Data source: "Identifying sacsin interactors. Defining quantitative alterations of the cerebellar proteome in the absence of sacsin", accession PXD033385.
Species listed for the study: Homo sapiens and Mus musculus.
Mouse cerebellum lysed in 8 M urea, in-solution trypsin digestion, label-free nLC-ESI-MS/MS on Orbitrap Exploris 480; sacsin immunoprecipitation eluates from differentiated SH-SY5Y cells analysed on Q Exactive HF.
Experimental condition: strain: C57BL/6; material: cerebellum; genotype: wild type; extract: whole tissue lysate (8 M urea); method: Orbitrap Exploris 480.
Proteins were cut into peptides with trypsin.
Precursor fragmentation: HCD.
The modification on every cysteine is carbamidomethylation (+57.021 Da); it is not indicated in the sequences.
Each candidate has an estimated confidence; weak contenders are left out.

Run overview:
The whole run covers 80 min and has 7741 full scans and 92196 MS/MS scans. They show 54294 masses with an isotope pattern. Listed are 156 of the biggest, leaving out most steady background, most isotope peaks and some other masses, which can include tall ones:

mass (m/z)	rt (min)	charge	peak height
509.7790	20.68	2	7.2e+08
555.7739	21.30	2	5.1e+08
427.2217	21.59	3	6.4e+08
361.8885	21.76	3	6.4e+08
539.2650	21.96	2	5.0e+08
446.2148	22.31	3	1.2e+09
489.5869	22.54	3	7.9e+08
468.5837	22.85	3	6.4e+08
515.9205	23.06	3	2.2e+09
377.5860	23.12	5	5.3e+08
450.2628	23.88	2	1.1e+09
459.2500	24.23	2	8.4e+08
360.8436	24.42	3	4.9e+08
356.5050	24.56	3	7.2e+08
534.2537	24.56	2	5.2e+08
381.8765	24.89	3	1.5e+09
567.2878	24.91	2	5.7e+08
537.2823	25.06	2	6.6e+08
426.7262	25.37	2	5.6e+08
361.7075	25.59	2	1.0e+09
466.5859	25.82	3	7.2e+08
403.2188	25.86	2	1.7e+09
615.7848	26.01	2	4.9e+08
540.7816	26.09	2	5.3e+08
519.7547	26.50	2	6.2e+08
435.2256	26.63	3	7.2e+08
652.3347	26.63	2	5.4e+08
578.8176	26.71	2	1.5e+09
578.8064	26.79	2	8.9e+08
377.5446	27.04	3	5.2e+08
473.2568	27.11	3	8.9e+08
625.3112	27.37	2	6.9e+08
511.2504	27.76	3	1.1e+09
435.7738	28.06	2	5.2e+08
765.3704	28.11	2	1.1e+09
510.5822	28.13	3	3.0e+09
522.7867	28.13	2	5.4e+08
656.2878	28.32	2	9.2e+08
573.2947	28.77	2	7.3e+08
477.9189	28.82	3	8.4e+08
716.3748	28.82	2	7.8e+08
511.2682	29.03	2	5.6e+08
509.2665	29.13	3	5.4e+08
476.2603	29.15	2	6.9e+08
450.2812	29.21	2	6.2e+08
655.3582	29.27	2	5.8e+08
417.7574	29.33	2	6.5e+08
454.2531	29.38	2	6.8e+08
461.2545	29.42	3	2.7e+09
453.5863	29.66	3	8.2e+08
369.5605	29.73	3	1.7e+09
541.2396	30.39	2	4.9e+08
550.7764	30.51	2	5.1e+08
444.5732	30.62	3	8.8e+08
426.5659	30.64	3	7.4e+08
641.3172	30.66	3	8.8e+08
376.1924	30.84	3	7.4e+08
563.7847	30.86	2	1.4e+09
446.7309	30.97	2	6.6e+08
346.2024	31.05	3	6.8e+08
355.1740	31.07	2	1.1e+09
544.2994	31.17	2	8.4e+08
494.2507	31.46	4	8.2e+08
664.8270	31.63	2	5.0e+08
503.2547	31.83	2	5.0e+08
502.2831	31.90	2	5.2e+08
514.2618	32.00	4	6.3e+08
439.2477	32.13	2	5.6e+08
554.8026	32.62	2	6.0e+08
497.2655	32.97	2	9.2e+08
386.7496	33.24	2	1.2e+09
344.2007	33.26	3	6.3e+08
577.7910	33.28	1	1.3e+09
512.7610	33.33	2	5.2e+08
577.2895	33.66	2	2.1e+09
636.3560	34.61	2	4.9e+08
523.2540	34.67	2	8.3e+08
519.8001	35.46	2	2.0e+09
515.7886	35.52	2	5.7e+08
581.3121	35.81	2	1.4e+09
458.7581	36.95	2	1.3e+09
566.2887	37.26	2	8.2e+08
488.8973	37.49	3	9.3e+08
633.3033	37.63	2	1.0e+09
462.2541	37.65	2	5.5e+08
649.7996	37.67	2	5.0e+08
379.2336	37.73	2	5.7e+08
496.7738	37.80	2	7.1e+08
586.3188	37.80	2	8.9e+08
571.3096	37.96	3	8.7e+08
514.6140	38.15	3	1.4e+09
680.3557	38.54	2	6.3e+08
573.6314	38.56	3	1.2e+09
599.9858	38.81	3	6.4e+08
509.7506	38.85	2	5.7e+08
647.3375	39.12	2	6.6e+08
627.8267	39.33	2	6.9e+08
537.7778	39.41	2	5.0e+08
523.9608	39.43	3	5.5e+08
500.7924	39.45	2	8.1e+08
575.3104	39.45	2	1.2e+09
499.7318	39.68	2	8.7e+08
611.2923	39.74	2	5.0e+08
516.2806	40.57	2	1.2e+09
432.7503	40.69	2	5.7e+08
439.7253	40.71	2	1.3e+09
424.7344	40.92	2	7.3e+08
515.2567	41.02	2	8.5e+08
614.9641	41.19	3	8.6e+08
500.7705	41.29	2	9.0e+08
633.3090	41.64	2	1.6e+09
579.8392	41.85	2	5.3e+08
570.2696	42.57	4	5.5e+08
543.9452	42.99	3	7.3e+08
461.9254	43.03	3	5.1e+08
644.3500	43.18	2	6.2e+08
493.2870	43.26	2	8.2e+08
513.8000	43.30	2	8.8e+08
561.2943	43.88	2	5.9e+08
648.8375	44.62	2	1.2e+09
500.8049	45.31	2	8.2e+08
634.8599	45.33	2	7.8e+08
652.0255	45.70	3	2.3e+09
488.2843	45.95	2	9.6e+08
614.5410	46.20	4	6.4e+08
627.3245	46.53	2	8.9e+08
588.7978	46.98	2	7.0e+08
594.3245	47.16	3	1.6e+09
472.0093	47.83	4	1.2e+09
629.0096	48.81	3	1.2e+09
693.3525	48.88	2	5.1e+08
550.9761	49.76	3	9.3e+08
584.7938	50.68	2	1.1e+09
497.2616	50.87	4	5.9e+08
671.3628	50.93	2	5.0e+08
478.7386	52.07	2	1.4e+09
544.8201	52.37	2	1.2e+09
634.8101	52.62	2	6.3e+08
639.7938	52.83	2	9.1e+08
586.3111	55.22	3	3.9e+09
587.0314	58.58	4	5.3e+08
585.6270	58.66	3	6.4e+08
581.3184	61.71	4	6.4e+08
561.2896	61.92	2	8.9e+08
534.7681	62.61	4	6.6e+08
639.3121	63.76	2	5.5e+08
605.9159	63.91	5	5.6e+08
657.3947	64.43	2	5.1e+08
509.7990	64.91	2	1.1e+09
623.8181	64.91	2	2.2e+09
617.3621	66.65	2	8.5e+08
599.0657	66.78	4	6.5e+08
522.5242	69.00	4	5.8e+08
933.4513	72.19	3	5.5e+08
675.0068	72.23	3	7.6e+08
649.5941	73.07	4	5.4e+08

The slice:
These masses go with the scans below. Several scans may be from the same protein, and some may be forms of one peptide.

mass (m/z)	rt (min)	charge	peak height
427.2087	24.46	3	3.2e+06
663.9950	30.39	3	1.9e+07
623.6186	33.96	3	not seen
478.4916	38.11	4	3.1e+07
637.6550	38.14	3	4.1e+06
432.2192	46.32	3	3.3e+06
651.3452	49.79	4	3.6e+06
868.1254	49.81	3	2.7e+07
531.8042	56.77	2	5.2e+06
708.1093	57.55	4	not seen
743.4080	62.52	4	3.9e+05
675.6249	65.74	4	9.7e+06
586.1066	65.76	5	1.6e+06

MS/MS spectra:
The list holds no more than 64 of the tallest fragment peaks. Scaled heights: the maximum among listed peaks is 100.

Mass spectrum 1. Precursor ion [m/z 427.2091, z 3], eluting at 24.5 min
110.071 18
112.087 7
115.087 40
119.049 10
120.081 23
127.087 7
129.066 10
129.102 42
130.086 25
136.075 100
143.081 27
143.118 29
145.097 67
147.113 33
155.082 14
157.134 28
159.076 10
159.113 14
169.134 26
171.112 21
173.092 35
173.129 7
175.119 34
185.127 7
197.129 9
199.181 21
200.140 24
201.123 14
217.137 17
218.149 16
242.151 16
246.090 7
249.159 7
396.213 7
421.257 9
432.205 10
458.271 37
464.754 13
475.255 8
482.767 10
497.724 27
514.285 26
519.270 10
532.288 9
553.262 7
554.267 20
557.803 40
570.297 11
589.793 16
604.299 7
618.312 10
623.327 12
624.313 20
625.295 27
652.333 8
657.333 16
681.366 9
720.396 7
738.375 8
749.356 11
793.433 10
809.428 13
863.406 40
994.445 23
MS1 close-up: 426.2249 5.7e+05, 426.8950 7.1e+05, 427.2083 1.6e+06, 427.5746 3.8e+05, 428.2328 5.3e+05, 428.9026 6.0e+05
Candidate sequences:
* TALMNMDREAK	high
Protein: Cadherin-20 (Cdh20, Q9Z0M3)
Marked peaks:
  145.097 a(2)
  129.102 y(1)-H2O
  863.406 y(7)
  173.092 b(2)
  147.113 y(1)
  497.724 y(8)(2+)
  130.086 y(1)-NH3
  200.140 y(2)-H2O
  994.445 y(8)
  554.267 y(9)(2+)
  589.793 y(10)(2+)
  218.149 y(2)
  201.123 y(2)-NH3
  155.082 b(2)-H2O
  749.356 y(6)
  432.205 y(7)(2+)
  618.312 y(5)
  112.087 immonium R-NH3

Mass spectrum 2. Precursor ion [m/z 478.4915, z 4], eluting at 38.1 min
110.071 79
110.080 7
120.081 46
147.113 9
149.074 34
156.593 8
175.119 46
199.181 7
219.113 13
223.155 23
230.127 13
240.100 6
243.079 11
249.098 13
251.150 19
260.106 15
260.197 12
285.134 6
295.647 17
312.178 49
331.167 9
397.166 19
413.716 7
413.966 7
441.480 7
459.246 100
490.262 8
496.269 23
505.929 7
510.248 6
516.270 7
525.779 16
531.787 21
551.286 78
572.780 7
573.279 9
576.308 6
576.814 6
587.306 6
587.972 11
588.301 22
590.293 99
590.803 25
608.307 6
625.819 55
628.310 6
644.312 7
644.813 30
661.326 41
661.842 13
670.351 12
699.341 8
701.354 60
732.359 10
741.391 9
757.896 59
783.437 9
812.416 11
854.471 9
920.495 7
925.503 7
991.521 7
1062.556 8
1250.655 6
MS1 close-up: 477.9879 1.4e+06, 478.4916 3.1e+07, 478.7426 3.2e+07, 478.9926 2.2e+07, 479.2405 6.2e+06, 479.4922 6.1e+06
Candidate sequences:
* MQHLIAREAEAAMFHR	high
Protein: a variant or close relative of Pyruvate kinase PKM (Pkm, P52480)
Marked peaks:
  459.246 y(3)
  590.293 y(4)
  110.071 immonium H
  551.286 y(14)(3+)
  701.354 y(12)(2+)
  757.896 y(13)(2+)
  625.819 b(11)(2+)
  312.178 y(2)
  175.119 y(1)
  120.081 immonium F
  661.326 y(5)
  644.813 y(11)(2+)
  223.155 internal HL-CO
  251.150 internal HL
  397.166 b(3)
  295.647 y(4)(2+)
  525.779 b(9)(2+)
  260.106 b(2)
  230.127 y(3)(2+)
  243.079 b(2)-NH3
  732.359 y(6)
  331.167 y(5)(2+)
  156.593 y(2)(2+)
  490.262 b(8)(2+)
  413.716 y(14)(4+)
  413.966 y(14)(4+) isotope
  285.134 internal FH
  510.248 b(4)

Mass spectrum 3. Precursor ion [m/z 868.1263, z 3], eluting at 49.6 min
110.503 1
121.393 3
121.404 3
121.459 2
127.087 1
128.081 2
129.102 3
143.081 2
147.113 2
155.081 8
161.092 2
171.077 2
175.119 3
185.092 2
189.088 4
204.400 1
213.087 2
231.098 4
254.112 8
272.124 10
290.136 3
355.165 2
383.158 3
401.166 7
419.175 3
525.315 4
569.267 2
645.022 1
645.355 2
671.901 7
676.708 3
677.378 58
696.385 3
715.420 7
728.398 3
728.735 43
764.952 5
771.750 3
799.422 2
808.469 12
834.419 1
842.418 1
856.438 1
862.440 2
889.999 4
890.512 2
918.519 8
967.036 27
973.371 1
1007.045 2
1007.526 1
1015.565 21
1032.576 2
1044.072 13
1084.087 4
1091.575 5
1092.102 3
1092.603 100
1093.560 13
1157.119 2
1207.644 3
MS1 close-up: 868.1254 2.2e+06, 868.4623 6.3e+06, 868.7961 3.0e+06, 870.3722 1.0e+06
Candidate sequences:
* STTEPGPPGYSVSPPVPGRSPGLPIR	high
Protein: Hepatic and glial cell adhesion molecule (Hepacam, Q640R3)
Marked peaks:
  1092.603 y(22)(2+)
  967.036 y(19)(2+)
  1015.565 y(20)(2+)
  1044.072 y(21)(2+)
  808.469 y(16)(2+)
  272.124 b(3)-H2O
  918.519 y(18)(2+)
  155.081 internal PG
  715.420 y(14)(2+)
  671.901 y(13)(2+)
  401.166 b(4)-H2O
  764.952 y(15)(2+)
  189.088 b(2)
  525.315 y(10)(2+)
  889.999 y(17)(2+)
  1084.087 y(22)-NH3(2+)
  231.098 internal TE
  175.119 y(1)
  419.175 b(4)
  1207.644 y(24)(2+)
  771.750 y(23)(3+)
  290.136 b(3)
  1157.119 y(23)(2+)
  185.092 internal SP
  213.087 internal TE-H2O
  862.440 p-NH3(3+)
  161.092 a(2)
  171.077 b(2)-H2O
  1007.045 y(20)-NH3(2+)
  127.087 internal PG-CO

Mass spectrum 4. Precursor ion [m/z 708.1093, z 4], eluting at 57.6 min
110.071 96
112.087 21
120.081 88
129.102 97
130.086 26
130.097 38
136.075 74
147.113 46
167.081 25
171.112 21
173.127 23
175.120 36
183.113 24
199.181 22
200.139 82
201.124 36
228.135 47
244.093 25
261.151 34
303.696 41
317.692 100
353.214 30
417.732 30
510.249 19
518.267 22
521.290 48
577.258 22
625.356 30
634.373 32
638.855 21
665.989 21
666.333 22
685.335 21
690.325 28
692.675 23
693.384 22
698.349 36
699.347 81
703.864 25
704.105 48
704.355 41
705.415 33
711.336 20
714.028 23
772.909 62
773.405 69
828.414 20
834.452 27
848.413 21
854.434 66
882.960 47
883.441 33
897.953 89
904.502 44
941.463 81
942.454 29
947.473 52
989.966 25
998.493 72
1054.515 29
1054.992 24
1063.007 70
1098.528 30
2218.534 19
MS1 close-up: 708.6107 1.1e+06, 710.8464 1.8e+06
Candidate sequences:
* RHLNLAENSSYMHVYRELEQAIR	fairly high
Protein: Protein kinase C and casein kinase substrate in neurons protein 1 (Pacsin1, Q61644)
Marked peaks:
  317.692 b(5)(2+)
  110.071 immonium H
  897.953 y(14)(2+)
  200.139 internal LN-CO
  941.463 y(15)(2+)
  136.075 immonium Y
  998.493 y(16)(2+)
  1063.007 y(17)(2+)
  773.405 y(12)(2+) isotope
  854.434 y(13)(2+)
  772.909 y(12)(2+)
  521.290 b(4)
  228.135 internal LN
  175.120 y(1)
  261.151 b(4)(2+)
  705.415 b(6)
  634.373 b(5)
  1098.528 y(18)(2+)
  417.732 b(7)(2+)
  353.214 b(6)(2+)
  1054.515 y(17)-NH3(2+)
  834.452 b(7)
  989.966 y(16)-NH3(2+)
  244.093 internal EN
  703.864 p-NH3(4+)
  518.267 b(9)(2+)
  638.855 y(10)(2+)
  112.087 immonium R-NH3
  665.989 y(16)(3+)

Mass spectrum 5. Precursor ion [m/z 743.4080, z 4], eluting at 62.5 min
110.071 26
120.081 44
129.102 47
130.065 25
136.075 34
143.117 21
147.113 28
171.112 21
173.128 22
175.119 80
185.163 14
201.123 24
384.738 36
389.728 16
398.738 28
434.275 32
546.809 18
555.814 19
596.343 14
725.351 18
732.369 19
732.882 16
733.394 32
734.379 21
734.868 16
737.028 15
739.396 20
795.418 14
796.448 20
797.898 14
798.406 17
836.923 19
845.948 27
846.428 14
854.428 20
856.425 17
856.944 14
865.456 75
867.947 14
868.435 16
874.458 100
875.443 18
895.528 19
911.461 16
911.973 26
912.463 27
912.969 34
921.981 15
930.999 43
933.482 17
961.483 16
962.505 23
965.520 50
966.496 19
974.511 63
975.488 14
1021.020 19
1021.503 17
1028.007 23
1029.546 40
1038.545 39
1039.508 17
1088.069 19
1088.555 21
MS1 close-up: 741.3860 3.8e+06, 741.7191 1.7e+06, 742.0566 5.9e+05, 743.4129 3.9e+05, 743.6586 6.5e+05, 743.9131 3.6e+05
Candidate sequences:
* RDKPVTVVQSIGTEVIGTLRPDYRDR	fairly high
Protein: Hepatic and glial cell adhesion molecule (Hepacam, Q640R3)
Marked peaks:
  874.458 y(15)(2+)
  175.119 y(1)
  865.456 y(15)-H2O(2+)
  974.511 y(17)(2+)
  965.520 y(17)-H2O(2+)
  930.999 y(16)(2+)
  1029.546 y(18)-H2O(2+)
  1038.545 y(18)(2+)
  136.075 immonium Y
  398.738 b(7)(2+)
  845.948 y(14)(2+)
  201.123 internal VT
  173.128 internal VT-CO
  171.112 internal IG
  143.117 internal IG-CO
  796.448 b(15)-H2O(2+)
  895.528 b(8)
  1088.069 y(19)(2+)
  555.814 b(10)(2+)
  546.809 b(10)-H2O(2+)
  389.728 b(7)-H2O(2+)
  921.981 y(16)-H2O(2+)
  596.343 b(5)
  795.418 y(13)(2+)

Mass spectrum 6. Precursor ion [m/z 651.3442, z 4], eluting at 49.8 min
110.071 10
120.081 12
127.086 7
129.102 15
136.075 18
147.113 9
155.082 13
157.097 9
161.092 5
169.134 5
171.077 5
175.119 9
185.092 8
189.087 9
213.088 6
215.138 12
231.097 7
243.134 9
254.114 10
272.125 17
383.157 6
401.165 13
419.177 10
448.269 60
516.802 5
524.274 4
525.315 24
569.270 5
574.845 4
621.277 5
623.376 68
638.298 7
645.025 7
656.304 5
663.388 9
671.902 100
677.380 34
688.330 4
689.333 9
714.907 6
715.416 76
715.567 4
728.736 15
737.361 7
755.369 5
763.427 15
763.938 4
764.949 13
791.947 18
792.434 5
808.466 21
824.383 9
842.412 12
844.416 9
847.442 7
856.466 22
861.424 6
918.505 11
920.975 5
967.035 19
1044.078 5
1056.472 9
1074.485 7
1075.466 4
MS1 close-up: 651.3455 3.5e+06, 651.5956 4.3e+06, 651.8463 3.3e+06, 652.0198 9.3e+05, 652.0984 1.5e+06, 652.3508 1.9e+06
The same neutral mass as scan 3, at another charge and at about the same time. Shared peaks include scan 3's y(10)(2+), y(13)(2+), y(14)(2+), y(15)(2+), y(16)(2+), y(18)(2+), y(19)(2+) and y(21)(2+).
Candidate sequences:
* STTEPGPPGYSVSPPVPGRSPGLPIR	high
Protein: Hepatic and glial cell adhesion molecule (Hepacam, Q640R3)
Marked peaks:
  671.902 y(13)(2+)
  715.416 y(14)(2+)
  623.376 y(12)(2+)
  677.380 y(20)(3+)
  525.315 y(10)(2+)
  808.466 y(16)(2+)
  967.035 y(19)(2+)
  136.075 immonium Y
  272.125 b(3)-H2O
  728.736 y(22)(3+)
  764.949 y(15)(2+)
  155.082 internal PG
  401.165 b(4)-H2O
  918.505 y(18)(2+)
  419.177 b(4)
  663.388 y(13)-NH3(2+)
  157.097 internal SP-CO
  189.087 b(2)
  1056.472 b(11)-H2O
  824.383 b(9)
  175.119 y(1)
  185.092 internal SP
  231.097 internal TE
  645.025 y(19)(3+)
  127.086 internal PG-CO
  1074.485 b(11)
  213.088 internal TE-H2O
  569.270 internal PGPPGY
  171.077 b(2)-H2O
  1044.078 y(21)(2+)
  516.802 y(10)-NH3(2+)
  161.092 a(2)
  574.845 y(11)(2+)

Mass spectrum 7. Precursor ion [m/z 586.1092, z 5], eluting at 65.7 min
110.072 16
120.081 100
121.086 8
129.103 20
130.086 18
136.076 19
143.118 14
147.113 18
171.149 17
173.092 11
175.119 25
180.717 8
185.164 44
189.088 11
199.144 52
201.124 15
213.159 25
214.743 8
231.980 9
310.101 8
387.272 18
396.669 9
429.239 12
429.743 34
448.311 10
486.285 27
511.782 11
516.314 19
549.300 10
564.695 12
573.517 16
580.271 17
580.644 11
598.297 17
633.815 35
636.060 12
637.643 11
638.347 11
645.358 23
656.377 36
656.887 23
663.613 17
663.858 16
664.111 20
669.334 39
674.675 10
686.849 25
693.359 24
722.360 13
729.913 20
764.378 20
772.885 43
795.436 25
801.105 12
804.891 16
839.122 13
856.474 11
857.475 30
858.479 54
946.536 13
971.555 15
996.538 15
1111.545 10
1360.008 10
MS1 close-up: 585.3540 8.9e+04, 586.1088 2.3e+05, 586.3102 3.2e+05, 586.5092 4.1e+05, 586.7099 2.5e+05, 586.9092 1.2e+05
Candidate sequences:
* M[Oxidation]QHLIAREAEAAMFHRLLFEELVR	fairly high
Protein: a variant or close relative of Pyruvate kinase PKM (Pkm, P52480)
Marked peaks:
  120.081 immonium F
  669.334 b(12)(2+)
  656.377 y(10)(2+)
  633.815 b(11)(2+)
  795.436 y(12)(2+)
  175.119 y(1)
  645.358 y(5)
  729.913 y(11)(2+)
  516.314 y(4)
  387.272 y(3)
  598.297 b(10)(2+)
  110.072 immonium H
  801.105 y(20)(3+)
  674.675 b(17)(3+)
  121.086 immonium F isotope

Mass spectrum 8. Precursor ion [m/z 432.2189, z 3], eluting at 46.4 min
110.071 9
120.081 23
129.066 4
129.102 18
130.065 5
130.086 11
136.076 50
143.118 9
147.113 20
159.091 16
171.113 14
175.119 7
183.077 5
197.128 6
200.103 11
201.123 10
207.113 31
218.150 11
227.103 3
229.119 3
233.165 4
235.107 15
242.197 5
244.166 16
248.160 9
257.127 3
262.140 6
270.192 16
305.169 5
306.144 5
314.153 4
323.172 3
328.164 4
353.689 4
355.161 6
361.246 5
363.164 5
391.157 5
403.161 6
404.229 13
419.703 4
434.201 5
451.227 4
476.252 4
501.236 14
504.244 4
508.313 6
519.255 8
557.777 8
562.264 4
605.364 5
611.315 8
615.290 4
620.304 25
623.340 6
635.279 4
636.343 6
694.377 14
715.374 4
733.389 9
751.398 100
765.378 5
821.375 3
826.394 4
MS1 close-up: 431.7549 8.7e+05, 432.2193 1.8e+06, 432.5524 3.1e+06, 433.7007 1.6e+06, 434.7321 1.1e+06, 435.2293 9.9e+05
Candidate sequences:
* AYAQQLTDWAK	high
Protein: Protein kinase C and casein kinase substrate in neurons protein 1 (Pacsin1, Q61644)
Marked peaks:
  136.076 immonium Y
  207.113 a(2)
  620.304 y(5)
  147.113 y(1)
  129.102 y(1)-H2O
  159.091 immonium W
  235.107 b(2)
  404.229 y(3)
  218.150 y(2)
  130.086 y(1)-NH3
  201.123 y(2)-NH3
  733.389 y(6)
  519.255 y(4)
  403.161 internal TDW
  363.164 internal YAQ
  306.144 b(3)
  434.201 b(4)
  562.264 b(5)
  328.164 internal AQQ
  715.374 y(6)-H2O

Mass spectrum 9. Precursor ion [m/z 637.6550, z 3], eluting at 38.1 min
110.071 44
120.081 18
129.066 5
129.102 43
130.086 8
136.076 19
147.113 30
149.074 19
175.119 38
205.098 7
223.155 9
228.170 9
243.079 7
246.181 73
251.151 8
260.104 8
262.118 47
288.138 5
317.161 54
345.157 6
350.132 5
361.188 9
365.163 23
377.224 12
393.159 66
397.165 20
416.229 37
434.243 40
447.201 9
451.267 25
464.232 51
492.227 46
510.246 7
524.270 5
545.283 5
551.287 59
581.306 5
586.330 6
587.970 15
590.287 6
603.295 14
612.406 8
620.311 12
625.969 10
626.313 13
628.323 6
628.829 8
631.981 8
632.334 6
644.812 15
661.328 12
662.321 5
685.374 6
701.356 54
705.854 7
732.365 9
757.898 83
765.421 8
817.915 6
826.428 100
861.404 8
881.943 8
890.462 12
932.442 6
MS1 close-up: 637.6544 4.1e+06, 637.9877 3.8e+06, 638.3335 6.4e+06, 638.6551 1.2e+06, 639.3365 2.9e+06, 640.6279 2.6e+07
Same neutral mass as scan 2, in a different charge state and at about the same time. The peaks in common include that scan's y(1), y(4), y(5), y(6), y(11)(2+), y(12)(2+), y(13)(2+) and y(14)(3+).
Candidate sequences:
* MQHLIAREAEAAMFHR	high
Protein: a variant or close relative of Pyruvate kinase PKM (Pkm, P52480)
Marked peaks:
  826.428 y(14)(2+)
  757.898 y(13)(2+)
  551.287 y(14)(3+)
  701.356 y(12)(2+)
  110.071 immonium H
  175.119 y(1)
  397.165 b(3)
  120.081 immonium F
  644.812 y(11)(2+)
  890.462 y(15)(2+)
  661.328 y(5)
  732.365 y(6)
  260.104 b(2)
  631.981 p-NH3(3+)
  861.404 y(7)
  881.943 y(15)-NH3(2+)
  510.246 b(4)
  243.079 b(2)-NH3
  817.915 y(14)-NH3(2+)
  932.442 y(8)
  590.287 y(4)

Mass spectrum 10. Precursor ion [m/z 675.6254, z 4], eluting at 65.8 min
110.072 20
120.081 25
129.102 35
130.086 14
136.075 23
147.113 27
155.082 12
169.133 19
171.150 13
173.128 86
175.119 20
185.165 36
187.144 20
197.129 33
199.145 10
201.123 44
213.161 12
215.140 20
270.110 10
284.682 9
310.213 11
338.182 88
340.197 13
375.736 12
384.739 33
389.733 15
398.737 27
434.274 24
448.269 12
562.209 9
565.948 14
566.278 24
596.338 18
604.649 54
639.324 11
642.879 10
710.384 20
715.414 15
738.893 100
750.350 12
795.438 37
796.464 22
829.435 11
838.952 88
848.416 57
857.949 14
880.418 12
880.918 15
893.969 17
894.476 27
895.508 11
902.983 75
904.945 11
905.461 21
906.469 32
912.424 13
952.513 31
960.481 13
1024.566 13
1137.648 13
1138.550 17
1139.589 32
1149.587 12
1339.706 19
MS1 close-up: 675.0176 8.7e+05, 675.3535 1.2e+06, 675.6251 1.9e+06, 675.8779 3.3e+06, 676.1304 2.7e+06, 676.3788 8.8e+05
Compared with scan 5, this peptide measures about 271.13 Da lighter. Recurring here: that scan's b(7)(2+) and y(1). Shifted by that mass, divided by the ion's charge: scan 5's y(14)(2+) to 710.384 (y(12)(2+) here), y(15)(2+) to 738.893 (y(13)(2+) here), y(16)(2+) to 795.438 (y(14)(2+) here), y(17)(2+) to 838.952 (y(15)(2+) here), y(18)(2+) to 902.983 (y(16)(2+) here).
Candidate sequences:
* RDKPVTVVQSIGTEVIGTLRPDYR	fairly high
Protein: Hepatic and glial cell adhesion molecule (Hepacam, Q640R3)
Marked peaks:
  738.893 y(13)(2+)
  338.182 y(2)
  838.952 y(15)(2+)
  902.983 y(16)(2+)
  795.438 y(14)(2+)
  952.513 y(17)(2+)
  894.476 y(16)-NH3(2+)
  398.737 b(7)(2+)
  136.075 immonium Y
  796.464 b(7)
  710.384 y(12)(2+)
  175.119 y(1)
  893.969 y(16)-H2O(2+)
  389.733 b(7)-H2O(2+)
  960.481 y(8)-NH3
  340.197 b(6)-H2O(2+)
  448.269 b(8)(2+)

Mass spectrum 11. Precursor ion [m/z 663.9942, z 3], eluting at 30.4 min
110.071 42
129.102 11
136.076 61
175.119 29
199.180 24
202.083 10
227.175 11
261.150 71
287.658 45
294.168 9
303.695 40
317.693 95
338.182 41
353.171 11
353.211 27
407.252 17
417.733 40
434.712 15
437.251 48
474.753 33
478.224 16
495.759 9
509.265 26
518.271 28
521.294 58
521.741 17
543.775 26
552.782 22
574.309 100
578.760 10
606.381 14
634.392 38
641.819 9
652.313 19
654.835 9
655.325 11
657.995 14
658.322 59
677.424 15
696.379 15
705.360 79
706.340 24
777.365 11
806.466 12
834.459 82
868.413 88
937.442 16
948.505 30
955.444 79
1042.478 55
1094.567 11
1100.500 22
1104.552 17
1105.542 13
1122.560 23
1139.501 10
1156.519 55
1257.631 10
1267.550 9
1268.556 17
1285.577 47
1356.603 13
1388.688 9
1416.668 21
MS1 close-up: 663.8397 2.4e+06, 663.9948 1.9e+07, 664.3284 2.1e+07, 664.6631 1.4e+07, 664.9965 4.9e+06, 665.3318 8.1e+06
Relative to scan 4, the neutral mass is about 839.45 Da lighter. The peaks in common include that scan's b(4), b(4)(2+), b(5)(2+), b(6)(2+), b(7), b(7)(2+), b(9)(2+) and y(1). Shifted by that mass, divided by the ion's charge: that scan's y(13)(2+) to 434.712 (y(6)(2+) here), y(14)(2+) to 478.224 (y(7)(2+) here), y(15)(2+) to 521.741 (y(8)(2+) here), y(16)(2+) to 578.760 (y(9)(2+) here).
Candidate sequences:
* RHLNLAENSSYMHVYR	high
Protein: Protein kinase C and casein kinase substrate in neurons protein 1 (Pacsin1, Q61644)
Marked peaks:
  574.309 y(4)
  317.693 b(5)(2+)
  868.413 y(6)
  834.459 b(7)
  955.444 y(7)
  261.150 b(4)(2+)
  136.076 immonium Y
  658.322 p-NH3(3+)
  521.294 b(4)
  1042.478 y(8)
  1156.519 y(9)
  437.251 y(3)
  287.658 y(4)(2+)
  110.071 immonium H
  338.182 y(2)
  417.733 b(7)(2+)
  474.753 b(8)(2+)
  948.505 b(8)
  175.119 y(1)
  518.271 b(9)(2+)
  353.211 b(6)(2+)
  509.265 b(9)-H2O(2+)
  1122.560 b(10)
  552.782 b(10)-H2O(2+)
  1416.668 b(12)
  521.741 y(8)(2+)
  1104.552 b(10)-H2O
  407.252 b(3)
  478.224 y(7)(2+)
  937.442 y(7)-H2O
  434.712 y(6)(2+)
  657.995 p-H2O(3+)
  1105.542 b(10)-NH3
  1356.603 y(11)
  806.466 a(7)
  777.365 b(13)(2+)
  1094.567 a(10)
  578.760 y(9)(2+)
  202.083 internal NS
  1139.501 y(9)-NH3
  294.168 b(2)
  1267.550 y(10)-H2O

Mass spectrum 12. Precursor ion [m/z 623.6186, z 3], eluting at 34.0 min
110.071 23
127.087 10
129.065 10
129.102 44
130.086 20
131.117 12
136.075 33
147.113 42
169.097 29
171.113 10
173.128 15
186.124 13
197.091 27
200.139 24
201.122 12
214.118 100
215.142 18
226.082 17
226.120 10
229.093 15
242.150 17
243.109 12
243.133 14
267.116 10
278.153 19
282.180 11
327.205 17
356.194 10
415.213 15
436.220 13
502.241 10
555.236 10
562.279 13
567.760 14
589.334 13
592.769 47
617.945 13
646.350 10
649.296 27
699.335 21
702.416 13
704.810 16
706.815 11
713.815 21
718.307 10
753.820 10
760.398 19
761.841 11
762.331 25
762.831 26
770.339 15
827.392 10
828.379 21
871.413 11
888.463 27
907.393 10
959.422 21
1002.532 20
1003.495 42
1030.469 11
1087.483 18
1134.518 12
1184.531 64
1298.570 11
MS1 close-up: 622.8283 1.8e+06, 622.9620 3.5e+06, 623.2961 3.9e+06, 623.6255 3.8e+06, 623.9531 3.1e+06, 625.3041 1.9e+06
Candidate sequences:
* QNSLEYMDQNDDRLK	high
Protein: Hepatic and glial cell adhesion molecule (Hepacam, Q640R3)
Marked peaks:
  129.102 y(1)-H2O
  147.113 y(1)
  136.075 immonium Y
  649.296 y(10)(2+)
  200.139 y(3)-NH3(2+)
  713.815 y(11)(2+)
  130.086 y(1)-NH3
  760.398 y(6)
  226.082 b(2)-NH3
  704.810 y(11)-H2O(2+)
  567.760 y(9)(2+)
  617.945 p-NH3(3+)
  436.220 y(7)-NH3(2+)
  1134.518 y(9)
  243.109 b(2)
  761.841 y(12)-NH3(2+)
  718.307 b(6)-NH3
  555.236 b(5)-NH3
  646.350 y(5)
  502.241 y(8)(2+)

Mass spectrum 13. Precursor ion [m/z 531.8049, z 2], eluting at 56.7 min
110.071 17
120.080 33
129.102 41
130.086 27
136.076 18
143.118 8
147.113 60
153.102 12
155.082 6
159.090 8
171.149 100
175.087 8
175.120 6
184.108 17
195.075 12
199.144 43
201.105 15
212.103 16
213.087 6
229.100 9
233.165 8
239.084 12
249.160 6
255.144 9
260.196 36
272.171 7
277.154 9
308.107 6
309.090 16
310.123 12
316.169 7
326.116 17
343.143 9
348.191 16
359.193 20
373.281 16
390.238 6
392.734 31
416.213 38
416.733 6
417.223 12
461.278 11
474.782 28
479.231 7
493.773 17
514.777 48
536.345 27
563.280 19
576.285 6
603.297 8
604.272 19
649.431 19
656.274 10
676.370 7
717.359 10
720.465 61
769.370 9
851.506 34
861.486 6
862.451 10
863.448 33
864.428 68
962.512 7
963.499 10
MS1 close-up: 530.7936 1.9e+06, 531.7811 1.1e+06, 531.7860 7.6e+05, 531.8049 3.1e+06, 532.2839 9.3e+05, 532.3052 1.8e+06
Candidate sequences:
* NPMALYILK	high
Protein: Hepatic and glial cell adhesion molecule (Hepacam, Q640R3)
Marked peaks:
  720.465 y(6)
  147.113 y(1)
  129.102 y(1)-H2O
  260.196 y(2)
  851.506 y(7)
  474.782 y(8)(2+)
  130.086 y(1)-NH3
  536.345 y(4)
  649.431 y(5)
  136.076 immonium Y
  326.116 b(3)-NH3
  184.108 a(2)
  212.103 b(2)
  373.281 y(3)
  348.191 internal ALY
  195.075 b(2)-NH3
  461.278 internal ALYI
  343.143 b(3)
  479.231 internal MALY
  316.169 internal MAL
  390.238 internal LYI
  576.285 internal PMALY

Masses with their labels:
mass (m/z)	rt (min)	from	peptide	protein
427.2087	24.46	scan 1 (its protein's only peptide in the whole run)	TALMNMDREAK	Cdh20 (rests on one peptide)
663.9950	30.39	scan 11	RHLNLAENSSYMHVYR	Pacsin1
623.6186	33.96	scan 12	QNSLEYMDQNDDRLK	Hepacam
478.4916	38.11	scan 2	MQHLIAREAEAAMFHR	a variant or close relative of Pkm
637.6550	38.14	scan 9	MQHLIAREAEAAMFHR	a variant or close relative of Pkm
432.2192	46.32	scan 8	AYAQQLTDWAK	Pacsin1
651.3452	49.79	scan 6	STTEPGPPGYSVSPPVPGRSPGLPIR	Hepacam
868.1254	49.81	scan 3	STTEPGPPGYSVSPPVPGRSPGLPIR	Hepacam
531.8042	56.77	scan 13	NPMALYILK	Hepacam
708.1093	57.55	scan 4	RHLNLAENSSYMHVYRELEQAIR	Pacsin1
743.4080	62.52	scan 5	RDKPVTVVQSIGTEVIGTLRPDYRDR	Hepacam
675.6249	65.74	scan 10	RDKPVTVVQSIGTEVIGTLRPDYR	Hepacam
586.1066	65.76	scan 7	M[Oxidation]QHLIAREAEAAMFHRLLFEELVR	a variant or close relative of Pkm

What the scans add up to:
- Scans 2, 7 and 9: 2 peptides of Pyruvate kinase PKM (Pkm, P52480) or of its close relatives.
- Scans 3, 5, 6, 10, 12 and 13: 5 peptides of Hepatic and glial cell adhesion molecule (Hepacam, Q640R3). These scans cover residues 73-98, 278-292, 308-316 and 333-358 of its 418 residues.
- Scans 4, 8 and 11: 3 peptides of Protein kinase C and casein kinase substrate in neurons protein 1 (Pacsin1, Q61644). These scans cover residues 52-62 and 251-273 of its 441 residues.